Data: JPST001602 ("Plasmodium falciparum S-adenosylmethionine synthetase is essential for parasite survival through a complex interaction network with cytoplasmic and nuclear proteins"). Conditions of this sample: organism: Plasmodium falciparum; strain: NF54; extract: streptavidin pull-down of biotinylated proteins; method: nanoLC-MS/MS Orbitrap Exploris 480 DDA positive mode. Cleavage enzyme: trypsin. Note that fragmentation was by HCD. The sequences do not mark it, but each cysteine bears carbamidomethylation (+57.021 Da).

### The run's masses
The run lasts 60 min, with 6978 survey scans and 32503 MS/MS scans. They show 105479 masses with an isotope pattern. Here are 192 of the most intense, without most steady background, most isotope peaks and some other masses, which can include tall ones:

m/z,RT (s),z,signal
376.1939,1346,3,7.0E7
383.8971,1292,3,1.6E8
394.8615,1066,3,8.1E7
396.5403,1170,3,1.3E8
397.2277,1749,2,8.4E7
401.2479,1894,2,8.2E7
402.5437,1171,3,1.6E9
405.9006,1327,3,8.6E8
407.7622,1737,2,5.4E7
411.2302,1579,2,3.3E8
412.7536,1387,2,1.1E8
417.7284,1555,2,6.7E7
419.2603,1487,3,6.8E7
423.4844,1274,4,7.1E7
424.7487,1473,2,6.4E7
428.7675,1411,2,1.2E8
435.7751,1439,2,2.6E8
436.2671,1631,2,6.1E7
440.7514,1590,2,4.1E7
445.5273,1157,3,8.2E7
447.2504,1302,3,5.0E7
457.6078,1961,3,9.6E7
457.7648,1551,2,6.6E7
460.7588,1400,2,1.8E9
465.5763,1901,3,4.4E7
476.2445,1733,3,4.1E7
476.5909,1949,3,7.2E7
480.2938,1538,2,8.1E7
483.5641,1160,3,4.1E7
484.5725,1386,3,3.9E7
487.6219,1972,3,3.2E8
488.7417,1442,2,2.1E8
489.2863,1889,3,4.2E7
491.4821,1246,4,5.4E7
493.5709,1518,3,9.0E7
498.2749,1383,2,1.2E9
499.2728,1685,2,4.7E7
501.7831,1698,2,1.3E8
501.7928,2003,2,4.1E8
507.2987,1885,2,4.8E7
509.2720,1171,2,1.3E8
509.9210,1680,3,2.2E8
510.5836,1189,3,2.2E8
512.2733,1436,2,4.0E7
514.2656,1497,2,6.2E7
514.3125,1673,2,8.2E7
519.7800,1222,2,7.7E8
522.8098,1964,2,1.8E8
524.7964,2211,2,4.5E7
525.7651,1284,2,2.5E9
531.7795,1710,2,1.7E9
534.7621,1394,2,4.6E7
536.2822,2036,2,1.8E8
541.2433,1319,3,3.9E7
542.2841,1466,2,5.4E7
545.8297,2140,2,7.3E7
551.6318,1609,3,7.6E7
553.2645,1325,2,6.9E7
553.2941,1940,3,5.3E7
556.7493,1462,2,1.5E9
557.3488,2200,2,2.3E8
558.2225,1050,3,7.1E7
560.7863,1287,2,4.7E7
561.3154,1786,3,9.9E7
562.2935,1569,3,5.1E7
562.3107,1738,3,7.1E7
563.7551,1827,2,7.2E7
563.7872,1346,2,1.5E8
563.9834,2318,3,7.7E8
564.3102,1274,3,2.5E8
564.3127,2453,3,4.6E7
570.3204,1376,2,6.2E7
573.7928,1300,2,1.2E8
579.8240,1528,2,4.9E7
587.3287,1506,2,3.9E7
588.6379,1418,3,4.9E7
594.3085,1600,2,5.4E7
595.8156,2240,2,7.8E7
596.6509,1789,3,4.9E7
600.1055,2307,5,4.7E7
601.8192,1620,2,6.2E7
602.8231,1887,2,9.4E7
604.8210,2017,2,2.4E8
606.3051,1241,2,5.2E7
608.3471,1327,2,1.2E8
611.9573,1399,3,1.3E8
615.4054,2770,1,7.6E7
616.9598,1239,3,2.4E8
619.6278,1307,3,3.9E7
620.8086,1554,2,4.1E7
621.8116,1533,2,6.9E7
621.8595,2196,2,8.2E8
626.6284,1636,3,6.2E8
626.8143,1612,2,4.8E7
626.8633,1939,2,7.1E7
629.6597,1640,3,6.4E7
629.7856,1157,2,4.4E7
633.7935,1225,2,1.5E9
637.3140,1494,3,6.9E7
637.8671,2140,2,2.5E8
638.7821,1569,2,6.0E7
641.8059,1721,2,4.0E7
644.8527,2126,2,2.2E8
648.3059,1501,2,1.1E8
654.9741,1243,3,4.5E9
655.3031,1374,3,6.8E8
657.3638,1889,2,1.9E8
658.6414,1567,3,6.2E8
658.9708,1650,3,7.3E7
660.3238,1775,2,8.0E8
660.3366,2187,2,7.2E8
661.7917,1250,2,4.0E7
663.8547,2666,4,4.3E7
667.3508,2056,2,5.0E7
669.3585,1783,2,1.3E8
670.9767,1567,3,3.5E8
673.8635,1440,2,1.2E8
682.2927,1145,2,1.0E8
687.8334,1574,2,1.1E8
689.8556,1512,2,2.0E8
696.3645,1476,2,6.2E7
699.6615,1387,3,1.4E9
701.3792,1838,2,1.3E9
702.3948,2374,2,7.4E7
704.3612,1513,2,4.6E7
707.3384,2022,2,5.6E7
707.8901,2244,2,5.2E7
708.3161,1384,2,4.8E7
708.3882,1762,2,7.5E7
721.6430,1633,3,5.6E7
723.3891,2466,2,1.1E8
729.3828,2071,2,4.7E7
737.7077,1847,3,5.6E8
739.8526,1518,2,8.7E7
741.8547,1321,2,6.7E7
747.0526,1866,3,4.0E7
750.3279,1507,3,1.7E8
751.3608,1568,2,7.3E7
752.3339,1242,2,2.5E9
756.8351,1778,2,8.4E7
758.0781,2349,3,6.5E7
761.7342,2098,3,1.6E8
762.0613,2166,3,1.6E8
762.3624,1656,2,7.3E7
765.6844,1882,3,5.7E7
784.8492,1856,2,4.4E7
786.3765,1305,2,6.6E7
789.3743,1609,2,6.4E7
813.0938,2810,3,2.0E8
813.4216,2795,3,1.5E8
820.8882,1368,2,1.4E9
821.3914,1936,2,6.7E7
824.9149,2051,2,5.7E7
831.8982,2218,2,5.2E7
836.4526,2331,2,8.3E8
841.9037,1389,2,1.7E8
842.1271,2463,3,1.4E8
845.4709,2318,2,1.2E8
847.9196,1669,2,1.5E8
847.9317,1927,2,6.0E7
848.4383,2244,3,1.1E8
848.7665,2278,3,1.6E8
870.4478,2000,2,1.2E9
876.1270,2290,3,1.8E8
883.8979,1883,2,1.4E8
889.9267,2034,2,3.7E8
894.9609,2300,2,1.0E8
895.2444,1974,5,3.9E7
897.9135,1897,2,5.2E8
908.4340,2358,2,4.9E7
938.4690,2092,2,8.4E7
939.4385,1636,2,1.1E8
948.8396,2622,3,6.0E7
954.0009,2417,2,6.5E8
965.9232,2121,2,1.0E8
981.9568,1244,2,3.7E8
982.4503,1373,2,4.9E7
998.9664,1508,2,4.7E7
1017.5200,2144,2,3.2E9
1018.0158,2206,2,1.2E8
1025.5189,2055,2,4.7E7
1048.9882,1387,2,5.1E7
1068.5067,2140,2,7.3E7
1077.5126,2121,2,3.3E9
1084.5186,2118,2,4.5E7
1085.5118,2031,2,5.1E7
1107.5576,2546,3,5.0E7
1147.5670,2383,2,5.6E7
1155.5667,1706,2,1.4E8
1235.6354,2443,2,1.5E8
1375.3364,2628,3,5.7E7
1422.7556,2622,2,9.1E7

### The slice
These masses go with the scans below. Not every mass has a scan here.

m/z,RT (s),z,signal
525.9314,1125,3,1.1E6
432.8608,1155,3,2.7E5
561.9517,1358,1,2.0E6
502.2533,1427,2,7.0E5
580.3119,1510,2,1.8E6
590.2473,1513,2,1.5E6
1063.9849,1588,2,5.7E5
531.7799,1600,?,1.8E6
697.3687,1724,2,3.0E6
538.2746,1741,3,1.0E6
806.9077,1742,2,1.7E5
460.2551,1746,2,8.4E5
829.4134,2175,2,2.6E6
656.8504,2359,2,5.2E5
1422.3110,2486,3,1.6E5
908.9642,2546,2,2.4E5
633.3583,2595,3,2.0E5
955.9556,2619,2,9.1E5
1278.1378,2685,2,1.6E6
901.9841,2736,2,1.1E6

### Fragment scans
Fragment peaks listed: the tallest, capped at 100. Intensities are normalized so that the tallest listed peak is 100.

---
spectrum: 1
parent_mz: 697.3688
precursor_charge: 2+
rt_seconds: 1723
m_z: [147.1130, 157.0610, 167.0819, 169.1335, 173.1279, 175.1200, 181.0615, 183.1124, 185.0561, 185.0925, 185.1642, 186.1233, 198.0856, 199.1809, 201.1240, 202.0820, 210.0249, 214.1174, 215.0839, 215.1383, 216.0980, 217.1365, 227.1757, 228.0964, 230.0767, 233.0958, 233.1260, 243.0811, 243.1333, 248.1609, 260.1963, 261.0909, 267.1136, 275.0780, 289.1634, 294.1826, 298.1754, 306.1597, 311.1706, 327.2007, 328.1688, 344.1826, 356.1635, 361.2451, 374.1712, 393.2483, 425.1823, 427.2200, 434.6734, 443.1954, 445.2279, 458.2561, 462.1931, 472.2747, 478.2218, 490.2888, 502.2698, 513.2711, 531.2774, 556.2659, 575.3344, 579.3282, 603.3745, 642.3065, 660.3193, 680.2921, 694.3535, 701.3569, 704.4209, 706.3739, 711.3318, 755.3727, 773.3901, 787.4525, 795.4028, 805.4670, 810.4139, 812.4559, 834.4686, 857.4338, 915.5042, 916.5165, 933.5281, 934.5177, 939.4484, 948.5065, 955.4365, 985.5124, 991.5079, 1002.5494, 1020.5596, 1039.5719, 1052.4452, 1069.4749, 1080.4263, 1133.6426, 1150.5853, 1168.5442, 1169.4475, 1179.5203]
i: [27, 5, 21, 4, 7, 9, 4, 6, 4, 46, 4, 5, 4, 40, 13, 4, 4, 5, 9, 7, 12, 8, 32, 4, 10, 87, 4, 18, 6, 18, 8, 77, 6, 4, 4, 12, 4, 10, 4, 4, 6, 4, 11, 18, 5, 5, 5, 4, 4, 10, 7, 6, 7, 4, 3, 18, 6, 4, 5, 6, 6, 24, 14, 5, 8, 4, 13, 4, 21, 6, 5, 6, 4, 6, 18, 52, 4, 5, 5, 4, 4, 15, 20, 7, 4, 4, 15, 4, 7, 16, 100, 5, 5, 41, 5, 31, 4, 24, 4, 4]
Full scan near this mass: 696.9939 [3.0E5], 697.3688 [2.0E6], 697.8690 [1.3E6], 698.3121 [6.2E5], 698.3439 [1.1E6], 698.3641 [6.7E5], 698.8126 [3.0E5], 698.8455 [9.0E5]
Top candidate: EMISQTTLELTK, probability 99%
Peak identities: 147.1130: y1; 248.1609: y2; 361.2451: y3; 490.2888: y4; 603.3745: y5; 704.4209: y6; 805.4670: y7; 933.5281: y8; 1020.5596: y9; 1133.6426: y10; 261.0909: b2; 374.1712: b3; 472.2747: y4-H2O; 787.4525: y7-H2O; 1002.5494: y9-H2O; 502.2698: y9-NH3++; 243.0811: b2-H2O; 356.1635: b3-H2O; 443.1954: b4-H2O; 233.0958: a2; 173.1279: int. IS-CO; 183.1124: int. IS-H2O; 198.0856: int. SQ-H2O; 201.1240: int. IS; 215.1383: int. TL; 216.0980: int. SQ; 243.1333: int. LE; 344.1826: int. TLE; 445.2279: int. TTLE

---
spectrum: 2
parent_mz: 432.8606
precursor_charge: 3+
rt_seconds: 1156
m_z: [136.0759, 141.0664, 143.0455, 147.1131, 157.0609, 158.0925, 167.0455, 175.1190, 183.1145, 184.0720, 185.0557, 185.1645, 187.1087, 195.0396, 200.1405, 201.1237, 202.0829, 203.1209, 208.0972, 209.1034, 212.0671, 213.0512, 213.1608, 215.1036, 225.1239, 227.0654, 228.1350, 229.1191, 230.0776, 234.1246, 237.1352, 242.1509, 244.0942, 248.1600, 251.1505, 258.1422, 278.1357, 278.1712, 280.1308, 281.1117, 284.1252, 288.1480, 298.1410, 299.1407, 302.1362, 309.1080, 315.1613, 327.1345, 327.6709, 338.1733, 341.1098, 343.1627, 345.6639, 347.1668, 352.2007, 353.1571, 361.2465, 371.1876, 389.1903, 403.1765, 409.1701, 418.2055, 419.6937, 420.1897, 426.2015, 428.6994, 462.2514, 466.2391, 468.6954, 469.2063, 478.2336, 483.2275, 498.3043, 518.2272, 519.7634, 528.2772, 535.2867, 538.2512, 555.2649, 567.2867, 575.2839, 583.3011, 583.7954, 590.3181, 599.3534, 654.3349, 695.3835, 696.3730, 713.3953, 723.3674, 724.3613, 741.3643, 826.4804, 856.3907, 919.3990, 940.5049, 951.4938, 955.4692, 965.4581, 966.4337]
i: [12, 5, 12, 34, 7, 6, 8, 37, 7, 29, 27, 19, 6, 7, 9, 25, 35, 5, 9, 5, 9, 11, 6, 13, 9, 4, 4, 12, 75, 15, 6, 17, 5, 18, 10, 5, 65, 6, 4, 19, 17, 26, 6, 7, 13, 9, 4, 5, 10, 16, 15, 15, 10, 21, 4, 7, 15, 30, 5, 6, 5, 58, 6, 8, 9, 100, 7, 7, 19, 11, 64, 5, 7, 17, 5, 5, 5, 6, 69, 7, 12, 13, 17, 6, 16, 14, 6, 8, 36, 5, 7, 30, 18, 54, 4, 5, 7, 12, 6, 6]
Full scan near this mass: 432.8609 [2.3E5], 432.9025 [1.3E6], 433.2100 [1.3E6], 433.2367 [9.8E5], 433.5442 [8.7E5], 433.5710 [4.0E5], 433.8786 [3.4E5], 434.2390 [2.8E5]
Top candidate: NFVMDDERDR, probability 90%
Peak identities: 175.1190: y1; 575.2839: y4; 288.1480: y4++; 345.6639: y5++; 403.1765: y6++; 468.6954: y7++; 518.2272: y8++; 158.0925: y1-NH3; 234.1246: a2
Probably co-isolated: NDIVDSVHAGDR/3 at m/z 433.21, with 230.0776: b2; 343.1627: b3; 347.1668: y3; 418.2055: y4; 555.2649: y5; 654.3349: y6; 741.3643: y7; 856.3907: y8

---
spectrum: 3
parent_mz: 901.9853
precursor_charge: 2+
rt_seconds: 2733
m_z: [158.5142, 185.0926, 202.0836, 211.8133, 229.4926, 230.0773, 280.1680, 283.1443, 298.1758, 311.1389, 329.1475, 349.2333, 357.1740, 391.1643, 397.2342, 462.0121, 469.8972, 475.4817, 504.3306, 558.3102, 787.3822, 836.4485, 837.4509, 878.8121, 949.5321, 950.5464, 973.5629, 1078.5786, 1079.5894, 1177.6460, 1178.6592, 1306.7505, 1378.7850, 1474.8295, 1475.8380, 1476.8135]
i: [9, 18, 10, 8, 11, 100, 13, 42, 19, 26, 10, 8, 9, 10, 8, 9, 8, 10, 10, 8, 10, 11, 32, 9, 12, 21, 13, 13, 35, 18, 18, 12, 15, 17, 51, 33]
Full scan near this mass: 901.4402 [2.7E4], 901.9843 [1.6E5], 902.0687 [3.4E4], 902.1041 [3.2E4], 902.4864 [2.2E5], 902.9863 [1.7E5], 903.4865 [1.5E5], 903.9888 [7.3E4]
Top candidate: DNVPSLVELSVQDFIK, probability 90%
Peak identities: 836.4485: y7; 949.5321: y8; 1078.5786: y9; 1177.6460: y10; 1474.8295: y13; 230.0773: b2; 329.1475: b3; 311.1389: b3-H2O; 202.0836: a2; 280.1680: int. PSL-H2O; 298.1758: int. PSL; 391.1643: int. QDF; 1178.6592: y10 isotope

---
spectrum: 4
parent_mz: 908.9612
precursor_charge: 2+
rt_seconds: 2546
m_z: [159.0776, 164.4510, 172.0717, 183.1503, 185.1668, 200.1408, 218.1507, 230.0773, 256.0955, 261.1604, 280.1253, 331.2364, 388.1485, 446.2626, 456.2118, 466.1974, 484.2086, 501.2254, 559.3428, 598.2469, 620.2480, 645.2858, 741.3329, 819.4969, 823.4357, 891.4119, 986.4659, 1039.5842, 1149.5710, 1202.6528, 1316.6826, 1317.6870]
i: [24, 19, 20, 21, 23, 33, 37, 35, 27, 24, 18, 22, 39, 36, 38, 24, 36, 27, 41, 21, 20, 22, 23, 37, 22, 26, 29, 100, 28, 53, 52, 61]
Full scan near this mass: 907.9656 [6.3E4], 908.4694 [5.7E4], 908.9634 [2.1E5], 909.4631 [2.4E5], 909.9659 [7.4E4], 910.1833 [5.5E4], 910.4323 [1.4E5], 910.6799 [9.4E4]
Top candidate: GTDNINYGYFLLDIAK, probability 99%
Peak identities: 218.1507: y2; 331.2364: y3; 446.2626: y4; 559.3428: y5; 819.4969: y7; 1039.5842: y9; 1202.6528: y10; 1316.6826: y11; 159.0776: b2; 388.1485: b4; 501.2254: b5; 200.1408: y2-H2O; 256.0955: b3-H2O; 484.2086: b5-NH3; 598.2469: b6-NH3; 230.0773: int. DN; 261.1604: int. FL; 1317.6870: y11 isotope

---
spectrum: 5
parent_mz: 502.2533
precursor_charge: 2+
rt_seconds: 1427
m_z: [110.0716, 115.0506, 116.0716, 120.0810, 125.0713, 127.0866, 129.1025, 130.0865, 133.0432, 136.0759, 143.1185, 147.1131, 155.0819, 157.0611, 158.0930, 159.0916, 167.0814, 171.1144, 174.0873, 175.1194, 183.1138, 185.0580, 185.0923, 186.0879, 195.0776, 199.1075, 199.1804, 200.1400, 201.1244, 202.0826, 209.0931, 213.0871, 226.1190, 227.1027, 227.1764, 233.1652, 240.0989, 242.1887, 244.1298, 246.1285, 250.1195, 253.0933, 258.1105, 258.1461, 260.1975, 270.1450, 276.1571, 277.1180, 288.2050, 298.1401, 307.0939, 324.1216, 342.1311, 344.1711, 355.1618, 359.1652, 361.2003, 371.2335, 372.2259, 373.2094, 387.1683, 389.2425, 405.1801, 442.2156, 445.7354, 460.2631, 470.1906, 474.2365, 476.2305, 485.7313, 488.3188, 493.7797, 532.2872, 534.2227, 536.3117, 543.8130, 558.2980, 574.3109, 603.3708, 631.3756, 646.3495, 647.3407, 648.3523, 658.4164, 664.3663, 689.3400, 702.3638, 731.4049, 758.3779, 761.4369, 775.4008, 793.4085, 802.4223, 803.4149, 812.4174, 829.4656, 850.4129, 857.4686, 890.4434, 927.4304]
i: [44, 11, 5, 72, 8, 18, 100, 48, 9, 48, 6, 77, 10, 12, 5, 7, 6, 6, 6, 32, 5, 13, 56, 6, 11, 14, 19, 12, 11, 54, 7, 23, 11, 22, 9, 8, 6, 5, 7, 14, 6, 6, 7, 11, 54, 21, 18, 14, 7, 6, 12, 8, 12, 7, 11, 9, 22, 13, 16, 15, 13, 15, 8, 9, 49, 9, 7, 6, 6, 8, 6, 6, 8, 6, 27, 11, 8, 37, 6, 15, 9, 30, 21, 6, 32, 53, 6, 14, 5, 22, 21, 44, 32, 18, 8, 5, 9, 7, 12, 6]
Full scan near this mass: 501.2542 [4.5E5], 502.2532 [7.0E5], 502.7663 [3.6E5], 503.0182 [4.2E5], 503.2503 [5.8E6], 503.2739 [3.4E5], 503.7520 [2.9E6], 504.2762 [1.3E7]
Top candidate: SNIDNVWR, probability 99%
Peak identities: 175.1194: y1; 361.2003: y2; 460.2631: y3; 574.3109: y4; 689.3400: y5; 802.4223: y6; 202.0826: b2; 158.0930: y1-NH3; 344.1711: y2-NH3; 185.0580: b2-NH3; 298.1401: b3-NH3; 174.0873: a2; 159.0916: immonium W

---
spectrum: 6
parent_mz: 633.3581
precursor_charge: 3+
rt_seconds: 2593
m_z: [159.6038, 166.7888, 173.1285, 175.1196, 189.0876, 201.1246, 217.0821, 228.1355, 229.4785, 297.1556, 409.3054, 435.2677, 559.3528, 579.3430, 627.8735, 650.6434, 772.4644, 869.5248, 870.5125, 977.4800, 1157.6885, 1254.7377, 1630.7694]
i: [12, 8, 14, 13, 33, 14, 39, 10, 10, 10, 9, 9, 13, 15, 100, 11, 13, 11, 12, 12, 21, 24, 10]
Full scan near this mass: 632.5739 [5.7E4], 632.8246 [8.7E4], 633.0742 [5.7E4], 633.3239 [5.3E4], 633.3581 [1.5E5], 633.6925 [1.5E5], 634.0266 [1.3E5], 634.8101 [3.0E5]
Top candidate: SEINSLPPYLIVHFLR, probability 90%
Peak identities: 175.1196: y1; 435.2677: y3; 1157.6885: y9; 579.3430: y9++; 1254.7377: y10; 627.8735: y10++; 217.0821: b2; 189.0876: a2; 173.1285: int. SL-CO; 201.1246: int. SL; 228.1355: int. IN

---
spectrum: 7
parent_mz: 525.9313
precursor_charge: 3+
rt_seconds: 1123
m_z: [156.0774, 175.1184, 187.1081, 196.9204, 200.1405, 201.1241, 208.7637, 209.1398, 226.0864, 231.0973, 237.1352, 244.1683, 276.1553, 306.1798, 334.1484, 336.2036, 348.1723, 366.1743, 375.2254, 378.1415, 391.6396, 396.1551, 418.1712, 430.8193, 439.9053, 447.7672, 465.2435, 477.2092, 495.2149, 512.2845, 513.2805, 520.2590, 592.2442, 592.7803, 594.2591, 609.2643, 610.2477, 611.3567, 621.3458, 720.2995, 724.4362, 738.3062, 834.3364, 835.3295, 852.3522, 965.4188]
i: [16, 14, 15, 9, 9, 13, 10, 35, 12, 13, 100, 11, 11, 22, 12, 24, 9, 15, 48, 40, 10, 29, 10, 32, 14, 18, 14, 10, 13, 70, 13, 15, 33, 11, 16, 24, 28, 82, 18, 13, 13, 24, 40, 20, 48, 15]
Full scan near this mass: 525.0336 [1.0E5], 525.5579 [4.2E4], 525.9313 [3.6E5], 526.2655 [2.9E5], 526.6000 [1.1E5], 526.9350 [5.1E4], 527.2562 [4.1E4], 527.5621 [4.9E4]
Top candidate: EEHVDQNIVHVEK, probability 99%
Peak identities: 276.1553: y2; 375.2254: y3; 512.2845: y4; 611.3567: y5; 306.1798: y5++; 724.4362: y6; 439.9053: y11+++; 396.1551: b3; 495.2149: b4; 610.2477: b5; 738.3062: b6; 852.3522: b7; 378.1415: b3-H2O; 477.2092: b4-H2O; 592.2442: b5-H2O; 720.2995: b6-H2O; 834.3364: b7-H2O; 835.3295: b7-NH3; 418.1712: b7-NH3++; 592.7803: b10-NH3++; 231.0973: a2; 520.2590: prec-NH3+++; 209.1398: int. HV-CO; 237.1352: int. HV; 336.2036: int. VHV; 465.2435: int. VHVE

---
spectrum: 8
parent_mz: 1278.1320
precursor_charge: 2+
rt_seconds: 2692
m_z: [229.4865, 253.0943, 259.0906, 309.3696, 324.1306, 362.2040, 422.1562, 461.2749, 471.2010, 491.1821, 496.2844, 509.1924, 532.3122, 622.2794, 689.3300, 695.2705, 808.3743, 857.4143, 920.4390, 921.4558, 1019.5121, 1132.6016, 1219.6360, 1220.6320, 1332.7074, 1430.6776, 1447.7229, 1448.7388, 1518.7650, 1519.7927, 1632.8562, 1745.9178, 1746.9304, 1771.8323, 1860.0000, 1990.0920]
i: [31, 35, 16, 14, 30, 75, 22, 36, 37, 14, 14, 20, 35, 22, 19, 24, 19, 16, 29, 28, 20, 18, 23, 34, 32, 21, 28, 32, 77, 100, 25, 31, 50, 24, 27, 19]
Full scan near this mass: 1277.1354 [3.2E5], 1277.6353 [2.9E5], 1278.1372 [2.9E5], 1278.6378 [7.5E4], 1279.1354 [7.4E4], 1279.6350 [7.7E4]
Top candidate: DHAFLTVNNIFTEEMIQEYIK, probability 90%
Peak identities: 1430.6776: y11; 1771.8323: y14; 1220.6320: y20++; 253.0943: b2; 324.1306: b3; 471.2010: b4

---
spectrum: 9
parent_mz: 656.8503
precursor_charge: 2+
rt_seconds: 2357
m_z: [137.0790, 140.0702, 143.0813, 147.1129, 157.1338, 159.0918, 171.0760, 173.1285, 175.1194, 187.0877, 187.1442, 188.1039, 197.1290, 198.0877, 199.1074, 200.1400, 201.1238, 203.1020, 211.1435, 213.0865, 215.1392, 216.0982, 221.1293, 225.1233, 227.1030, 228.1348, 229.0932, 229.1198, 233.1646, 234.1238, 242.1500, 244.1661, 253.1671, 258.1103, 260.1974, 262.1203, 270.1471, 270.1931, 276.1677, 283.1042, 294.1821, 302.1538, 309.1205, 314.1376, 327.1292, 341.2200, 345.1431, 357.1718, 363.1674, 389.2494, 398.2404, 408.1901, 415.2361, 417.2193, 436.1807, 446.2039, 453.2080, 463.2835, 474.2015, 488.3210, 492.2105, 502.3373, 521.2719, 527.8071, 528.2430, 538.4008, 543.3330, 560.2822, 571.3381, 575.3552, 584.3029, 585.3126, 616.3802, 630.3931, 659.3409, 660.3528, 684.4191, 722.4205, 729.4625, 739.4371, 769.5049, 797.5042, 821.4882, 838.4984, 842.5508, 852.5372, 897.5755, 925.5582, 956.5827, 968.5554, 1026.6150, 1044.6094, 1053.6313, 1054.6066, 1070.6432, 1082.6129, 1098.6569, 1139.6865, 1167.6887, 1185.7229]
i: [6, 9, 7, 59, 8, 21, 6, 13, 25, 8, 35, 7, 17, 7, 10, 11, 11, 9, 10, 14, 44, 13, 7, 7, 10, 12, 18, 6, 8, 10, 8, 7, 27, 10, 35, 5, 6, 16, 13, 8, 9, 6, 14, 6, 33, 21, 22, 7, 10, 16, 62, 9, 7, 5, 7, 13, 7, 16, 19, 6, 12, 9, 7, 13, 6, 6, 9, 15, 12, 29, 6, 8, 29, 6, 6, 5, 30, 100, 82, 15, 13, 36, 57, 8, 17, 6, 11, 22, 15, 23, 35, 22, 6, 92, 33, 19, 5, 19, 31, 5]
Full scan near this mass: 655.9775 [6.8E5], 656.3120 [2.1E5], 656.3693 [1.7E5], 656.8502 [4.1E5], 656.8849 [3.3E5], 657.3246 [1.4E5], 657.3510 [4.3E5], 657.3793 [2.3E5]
Top candidate: ETNFVFSSLLR, probability 99%
Peak identities: 175.1194: y1; 488.3210: y4; 575.3552: y5; 722.4205: y6; 821.4882: y7; 968.5554: y8; 1082.6129: y9; 345.1431: b3; 492.2105: b4; 270.1931: y2-H2O; 213.0865: b2-H2O; 327.1292: b3-H2O; 474.2015: b4-H2O; 203.1020: a2; 363.1674: int. TNF
Probably co-isolated: EINNILNIITR/2 at m/z 656.88, with 276.1677: y2; 389.2494: y3; 502.3373: y4; 584.3029: b5; 616.3802: y5; 729.4625: y6; 842.5508: y7

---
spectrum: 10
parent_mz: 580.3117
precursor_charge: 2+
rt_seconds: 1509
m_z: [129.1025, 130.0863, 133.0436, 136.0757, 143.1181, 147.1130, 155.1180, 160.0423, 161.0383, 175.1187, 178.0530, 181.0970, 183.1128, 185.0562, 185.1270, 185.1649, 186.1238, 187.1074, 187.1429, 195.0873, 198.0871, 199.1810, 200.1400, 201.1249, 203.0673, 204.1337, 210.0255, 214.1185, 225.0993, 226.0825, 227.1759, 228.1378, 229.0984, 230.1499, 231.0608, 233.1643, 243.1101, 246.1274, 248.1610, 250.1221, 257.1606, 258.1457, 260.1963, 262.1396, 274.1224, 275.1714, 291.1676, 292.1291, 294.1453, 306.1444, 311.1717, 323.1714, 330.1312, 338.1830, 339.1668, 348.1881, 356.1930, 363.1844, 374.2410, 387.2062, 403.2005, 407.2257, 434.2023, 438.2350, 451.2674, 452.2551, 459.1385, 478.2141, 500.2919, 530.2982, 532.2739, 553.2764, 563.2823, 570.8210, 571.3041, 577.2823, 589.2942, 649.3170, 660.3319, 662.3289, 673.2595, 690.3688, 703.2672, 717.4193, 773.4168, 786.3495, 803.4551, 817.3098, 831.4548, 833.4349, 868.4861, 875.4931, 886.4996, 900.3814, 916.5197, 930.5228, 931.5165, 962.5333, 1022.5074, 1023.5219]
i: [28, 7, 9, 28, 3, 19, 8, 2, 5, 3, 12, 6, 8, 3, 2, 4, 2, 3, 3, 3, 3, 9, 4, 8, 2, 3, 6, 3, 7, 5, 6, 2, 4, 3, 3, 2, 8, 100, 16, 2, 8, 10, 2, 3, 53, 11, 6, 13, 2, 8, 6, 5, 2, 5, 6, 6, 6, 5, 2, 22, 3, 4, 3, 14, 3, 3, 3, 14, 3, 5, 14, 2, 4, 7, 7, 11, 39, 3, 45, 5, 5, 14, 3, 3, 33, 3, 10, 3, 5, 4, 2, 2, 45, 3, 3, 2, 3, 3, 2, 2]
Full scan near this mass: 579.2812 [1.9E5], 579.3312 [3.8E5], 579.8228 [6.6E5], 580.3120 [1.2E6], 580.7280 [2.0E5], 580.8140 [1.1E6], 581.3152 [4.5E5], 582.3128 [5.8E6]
Top candidate: CILLAGPSGSGK, probability 98%
Peak identities: 147.1130: y1; 204.1337: y2; 291.1676: y3; 348.1881: y4; 532.2739: y6; 589.2942: y7; 660.3319: y8; 773.4168: y9; 886.4996: y10; 274.1224: b2; 387.2062: b3; 500.2919: b4; 129.1025: y1-H2O; 130.0863: y1-NH3; 186.1238: y2-H2O; 187.1074: y2-NH3; 868.4861: y10-H2O; 133.0436: a1; 246.1274: a2; 571.3041: prec-H2O++; 185.1270: int. LA; 199.1810: int. IL-CO; 227.1759: int. IL
Probably co-isolated: QNIIIVDDTK/2 at m/z 579.82, with 243.1101: b2; 248.1610: y2; 356.1930: b3; 478.2141: y4; 577.2823: y5; 690.3688: y6; 803.4551: y7

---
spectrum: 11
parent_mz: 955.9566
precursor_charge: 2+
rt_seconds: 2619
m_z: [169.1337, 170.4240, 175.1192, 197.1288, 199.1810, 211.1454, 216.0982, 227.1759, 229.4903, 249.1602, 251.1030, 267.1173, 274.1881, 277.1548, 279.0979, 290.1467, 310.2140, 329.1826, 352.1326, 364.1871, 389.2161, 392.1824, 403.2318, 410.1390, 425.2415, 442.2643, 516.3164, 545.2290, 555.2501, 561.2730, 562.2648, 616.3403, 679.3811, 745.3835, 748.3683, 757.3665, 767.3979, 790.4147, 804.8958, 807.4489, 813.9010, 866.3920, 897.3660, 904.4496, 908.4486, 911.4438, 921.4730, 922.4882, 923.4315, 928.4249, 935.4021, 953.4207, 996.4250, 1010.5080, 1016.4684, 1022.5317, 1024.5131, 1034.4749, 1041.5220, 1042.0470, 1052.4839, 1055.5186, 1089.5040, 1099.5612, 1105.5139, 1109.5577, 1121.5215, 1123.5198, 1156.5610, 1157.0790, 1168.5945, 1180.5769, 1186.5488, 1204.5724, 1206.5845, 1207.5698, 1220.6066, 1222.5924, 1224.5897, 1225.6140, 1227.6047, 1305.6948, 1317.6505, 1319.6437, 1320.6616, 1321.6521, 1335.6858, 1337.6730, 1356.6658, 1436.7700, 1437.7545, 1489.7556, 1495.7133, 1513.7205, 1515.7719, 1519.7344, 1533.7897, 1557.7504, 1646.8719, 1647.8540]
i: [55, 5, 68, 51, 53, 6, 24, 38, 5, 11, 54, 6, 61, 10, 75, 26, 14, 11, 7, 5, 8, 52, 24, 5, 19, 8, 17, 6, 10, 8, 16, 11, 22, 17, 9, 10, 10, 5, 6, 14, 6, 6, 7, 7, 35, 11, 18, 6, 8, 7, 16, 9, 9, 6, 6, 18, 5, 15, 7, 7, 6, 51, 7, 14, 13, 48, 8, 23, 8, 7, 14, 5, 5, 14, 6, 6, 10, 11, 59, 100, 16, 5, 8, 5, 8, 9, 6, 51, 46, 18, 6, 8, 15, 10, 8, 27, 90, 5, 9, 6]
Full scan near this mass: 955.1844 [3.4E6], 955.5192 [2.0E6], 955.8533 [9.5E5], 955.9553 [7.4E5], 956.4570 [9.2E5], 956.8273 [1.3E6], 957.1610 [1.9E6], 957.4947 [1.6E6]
Top candidate: DYLYMGLFYENLDVR, probability 99%
Peak identities: 175.1192: y1; 274.1881: y2; 389.2161: y3; 616.3403: y5; 745.3835: y6; 908.4486: y7; 1055.5186: y8; 1168.5945: y9; 1225.6140: y10; 1356.6658: y11; 1519.7344: y12; 279.0979: b2; 392.1824: b3; 555.2501: b4; 251.1030: a2; 364.1871: a3; 352.1326: int. YMG

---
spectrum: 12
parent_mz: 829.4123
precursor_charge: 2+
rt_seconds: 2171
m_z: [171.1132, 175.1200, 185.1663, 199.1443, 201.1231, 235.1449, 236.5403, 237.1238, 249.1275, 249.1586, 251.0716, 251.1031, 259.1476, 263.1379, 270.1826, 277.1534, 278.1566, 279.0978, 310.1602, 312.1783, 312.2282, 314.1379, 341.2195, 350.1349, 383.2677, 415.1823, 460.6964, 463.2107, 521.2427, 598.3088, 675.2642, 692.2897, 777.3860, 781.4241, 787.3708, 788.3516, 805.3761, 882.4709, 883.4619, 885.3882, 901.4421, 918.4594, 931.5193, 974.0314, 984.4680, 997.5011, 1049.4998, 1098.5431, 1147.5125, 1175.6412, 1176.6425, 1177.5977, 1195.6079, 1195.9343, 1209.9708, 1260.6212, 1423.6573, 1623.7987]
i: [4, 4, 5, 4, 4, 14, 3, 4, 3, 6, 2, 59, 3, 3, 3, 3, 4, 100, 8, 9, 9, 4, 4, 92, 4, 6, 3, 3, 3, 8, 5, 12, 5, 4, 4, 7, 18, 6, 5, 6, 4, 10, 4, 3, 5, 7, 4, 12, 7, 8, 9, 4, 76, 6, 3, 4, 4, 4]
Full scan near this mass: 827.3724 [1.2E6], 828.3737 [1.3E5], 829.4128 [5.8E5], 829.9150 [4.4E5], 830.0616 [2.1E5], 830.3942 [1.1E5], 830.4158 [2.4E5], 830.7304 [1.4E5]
Top candidate: DYAIPTDTYNILMK, probability 99%
Peak identities: 278.1566: y2; 781.4241: y6; 882.4709: y7; 997.5011: y8; 1098.5431: y9; 1195.6079: y10; 598.3088: y10++; 279.0978: b2; 350.1349: b3; 463.2107: b4; 1177.5977: y10-H2O; 251.1031: a2; 341.2195: int. NIL; 415.1823: int. PTDT; 692.2897: int. PTDTYN

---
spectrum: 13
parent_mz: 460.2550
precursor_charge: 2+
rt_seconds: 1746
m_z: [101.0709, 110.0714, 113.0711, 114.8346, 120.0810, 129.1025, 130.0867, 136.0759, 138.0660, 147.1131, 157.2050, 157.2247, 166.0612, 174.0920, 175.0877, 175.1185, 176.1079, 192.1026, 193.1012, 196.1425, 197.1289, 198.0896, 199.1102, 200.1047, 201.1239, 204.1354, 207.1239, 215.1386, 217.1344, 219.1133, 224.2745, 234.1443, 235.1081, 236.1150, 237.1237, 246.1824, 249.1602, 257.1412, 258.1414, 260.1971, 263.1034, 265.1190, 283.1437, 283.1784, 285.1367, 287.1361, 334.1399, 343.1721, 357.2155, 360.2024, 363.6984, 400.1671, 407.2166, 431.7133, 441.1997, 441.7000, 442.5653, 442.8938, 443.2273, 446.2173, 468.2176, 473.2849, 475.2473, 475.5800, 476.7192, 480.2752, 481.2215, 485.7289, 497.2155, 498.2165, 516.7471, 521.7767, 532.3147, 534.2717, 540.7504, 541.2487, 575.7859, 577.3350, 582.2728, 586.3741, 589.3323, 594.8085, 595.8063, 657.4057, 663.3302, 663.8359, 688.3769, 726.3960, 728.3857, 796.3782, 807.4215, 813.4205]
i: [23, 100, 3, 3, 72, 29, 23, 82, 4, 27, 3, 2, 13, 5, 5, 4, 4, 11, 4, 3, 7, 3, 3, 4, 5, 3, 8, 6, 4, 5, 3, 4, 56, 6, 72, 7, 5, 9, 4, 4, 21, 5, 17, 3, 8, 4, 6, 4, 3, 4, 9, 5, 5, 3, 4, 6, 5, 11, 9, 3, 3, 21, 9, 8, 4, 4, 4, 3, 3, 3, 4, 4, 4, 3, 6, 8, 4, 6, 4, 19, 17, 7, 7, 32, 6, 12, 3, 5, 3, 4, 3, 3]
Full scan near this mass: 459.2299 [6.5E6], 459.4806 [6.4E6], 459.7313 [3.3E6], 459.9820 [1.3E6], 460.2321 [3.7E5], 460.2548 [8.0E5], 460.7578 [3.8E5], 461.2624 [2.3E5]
Top candidate: DFALINAR, probability 95%
Peak identities: 175.1185: y1; 360.2024: y3; 473.2849: y4; 586.3741: y5; 657.4057: y6; 263.1034: b2; 334.1399: b3; 343.1721: y3-NH3; 235.1081: a2; 120.0810: immonium F

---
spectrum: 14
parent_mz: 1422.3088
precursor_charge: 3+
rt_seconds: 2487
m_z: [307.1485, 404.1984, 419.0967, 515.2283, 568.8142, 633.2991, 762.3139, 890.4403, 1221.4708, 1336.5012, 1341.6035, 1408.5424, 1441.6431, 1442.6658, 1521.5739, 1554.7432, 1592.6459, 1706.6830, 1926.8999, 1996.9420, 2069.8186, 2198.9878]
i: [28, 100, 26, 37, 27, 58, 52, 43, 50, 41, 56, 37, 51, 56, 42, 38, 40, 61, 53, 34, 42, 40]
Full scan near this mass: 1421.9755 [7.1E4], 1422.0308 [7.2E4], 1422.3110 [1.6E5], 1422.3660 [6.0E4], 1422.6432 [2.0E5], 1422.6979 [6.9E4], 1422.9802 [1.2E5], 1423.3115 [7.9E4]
Top candidate: no confident match

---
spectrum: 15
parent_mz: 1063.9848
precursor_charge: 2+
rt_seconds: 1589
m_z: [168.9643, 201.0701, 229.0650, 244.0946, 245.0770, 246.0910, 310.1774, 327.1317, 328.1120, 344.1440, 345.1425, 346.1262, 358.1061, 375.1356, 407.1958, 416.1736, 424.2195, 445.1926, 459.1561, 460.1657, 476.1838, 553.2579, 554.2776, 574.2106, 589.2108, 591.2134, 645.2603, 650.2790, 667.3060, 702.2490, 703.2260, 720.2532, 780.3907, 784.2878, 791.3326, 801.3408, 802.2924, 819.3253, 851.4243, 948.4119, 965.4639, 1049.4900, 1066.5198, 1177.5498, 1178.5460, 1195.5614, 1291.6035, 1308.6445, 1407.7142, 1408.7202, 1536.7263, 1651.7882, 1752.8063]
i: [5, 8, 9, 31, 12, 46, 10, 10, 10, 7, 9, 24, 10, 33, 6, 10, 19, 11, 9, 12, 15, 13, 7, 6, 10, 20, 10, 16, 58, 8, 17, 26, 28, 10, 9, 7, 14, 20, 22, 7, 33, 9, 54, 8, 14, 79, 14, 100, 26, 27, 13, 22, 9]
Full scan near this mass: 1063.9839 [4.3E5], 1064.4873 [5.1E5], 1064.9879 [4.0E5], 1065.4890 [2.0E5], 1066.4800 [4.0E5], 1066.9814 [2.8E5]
Top candidate: MNETDEVIETNAINENYK, probability 99%
Peak identities: 310.1774: y2; 424.2195: y3; 553.2579: y4; 667.3060: y5; 780.3907: y6; 851.4243: y7; 965.4639: y8; 1066.5198: y9; 1195.5614: y10; 1308.6445: y11; 1407.7142: y12; 1651.7882: y14; 246.0910: b2; 375.1356: b3; 476.1838: b4; 591.2134: b5; 720.2532: b6; 819.3253: b7; 407.1958: y3-NH3; 650.2790: y5-NH3; 1049.4900: y9-NH3; 1177.5498: y10-H2O; 1178.5460: y10-NH3; 1291.6035: y11-NH3; 229.0650: b2-NH3; 358.1061: b3-NH3; 459.1561: b4-NH3; 702.2490: b6-H2O; 703.2260: b6-NH3; 802.2924: b7-NH3; 244.0946: int. NE; 245.0770: int. DE; 327.1317: int. NET-H2O; 328.1120: int. ETD-H2O; 344.1440: int. DEV; 345.1425: int. NET; 346.1262: int. ETD; 445.1926: int. TDEV; 460.1657: int. NETD; 1408.7202: y12 isotope

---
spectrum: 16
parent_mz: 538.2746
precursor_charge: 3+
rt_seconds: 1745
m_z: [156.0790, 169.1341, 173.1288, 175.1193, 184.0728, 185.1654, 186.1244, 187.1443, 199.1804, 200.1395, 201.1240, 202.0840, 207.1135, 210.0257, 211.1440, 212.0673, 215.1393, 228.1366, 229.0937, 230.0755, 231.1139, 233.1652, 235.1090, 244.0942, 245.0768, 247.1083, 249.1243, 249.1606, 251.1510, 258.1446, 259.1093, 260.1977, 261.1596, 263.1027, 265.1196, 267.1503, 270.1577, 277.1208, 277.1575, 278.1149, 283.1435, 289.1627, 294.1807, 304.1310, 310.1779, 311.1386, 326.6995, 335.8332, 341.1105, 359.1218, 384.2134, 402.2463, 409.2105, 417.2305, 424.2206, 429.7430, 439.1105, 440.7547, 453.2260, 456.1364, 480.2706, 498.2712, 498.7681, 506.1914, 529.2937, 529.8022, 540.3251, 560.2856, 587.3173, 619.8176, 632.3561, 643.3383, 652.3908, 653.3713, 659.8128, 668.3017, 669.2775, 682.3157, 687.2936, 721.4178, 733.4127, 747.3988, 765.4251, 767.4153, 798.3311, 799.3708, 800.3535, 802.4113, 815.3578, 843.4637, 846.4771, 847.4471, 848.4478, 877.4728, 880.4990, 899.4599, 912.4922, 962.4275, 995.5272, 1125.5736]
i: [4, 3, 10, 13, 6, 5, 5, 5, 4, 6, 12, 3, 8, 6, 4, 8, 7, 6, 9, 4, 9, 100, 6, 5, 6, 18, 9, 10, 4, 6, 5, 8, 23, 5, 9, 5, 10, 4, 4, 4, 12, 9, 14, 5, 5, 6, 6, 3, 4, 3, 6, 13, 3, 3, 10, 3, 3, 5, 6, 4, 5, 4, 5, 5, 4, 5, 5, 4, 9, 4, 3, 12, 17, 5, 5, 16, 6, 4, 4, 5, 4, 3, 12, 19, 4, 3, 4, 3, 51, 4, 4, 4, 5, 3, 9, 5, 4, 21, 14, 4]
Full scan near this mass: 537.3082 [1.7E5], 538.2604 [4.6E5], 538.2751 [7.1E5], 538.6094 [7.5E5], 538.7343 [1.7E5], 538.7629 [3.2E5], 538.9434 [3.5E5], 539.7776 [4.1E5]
Top candidate: FLNNEDLDIHINR, probability 99%
Peak identities: 175.1193: y1; 289.1627: y2; 402.2463: y3; 270.1577: y4++; 652.3908: y5; 326.6995: y5++; 767.4153: y6; 384.2134: y6++; 880.4990: y7; 440.7547: y7++; 995.5272: y8; 498.2712: y8++; 619.8176: y10++; 261.1596: b2; 233.1652: a2; 341.1105: int. NED-H2O; 359.1218: int. NED

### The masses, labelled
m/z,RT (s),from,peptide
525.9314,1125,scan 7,EEHVDQNIVHVEK
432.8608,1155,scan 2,NFVMDDERDR
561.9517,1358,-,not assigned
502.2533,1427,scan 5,SNIDNVWR
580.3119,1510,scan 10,CILLAGPSGSGK
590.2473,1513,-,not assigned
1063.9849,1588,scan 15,MNETDEVIETNAINENYK
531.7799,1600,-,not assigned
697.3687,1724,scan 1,EMISQTTLELTK
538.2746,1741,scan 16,FLNNEDLDIHINR
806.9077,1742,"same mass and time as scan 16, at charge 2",FLNNEDLDIHINR
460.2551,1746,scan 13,DFALINAR
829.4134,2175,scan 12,DYAIPTDTYNILMK
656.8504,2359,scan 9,ETNFVFSSLLR
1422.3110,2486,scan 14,not assigned
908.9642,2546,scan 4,GTDNINYGYFLLDIAK
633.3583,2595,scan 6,SEINSLPPYLIVHFLR
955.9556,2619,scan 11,DYLYMGLFYENLDVR
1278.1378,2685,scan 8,DHAFLTVNNIFTEEMIQEYIK
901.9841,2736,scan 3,DNVPSLVELSVQDFIK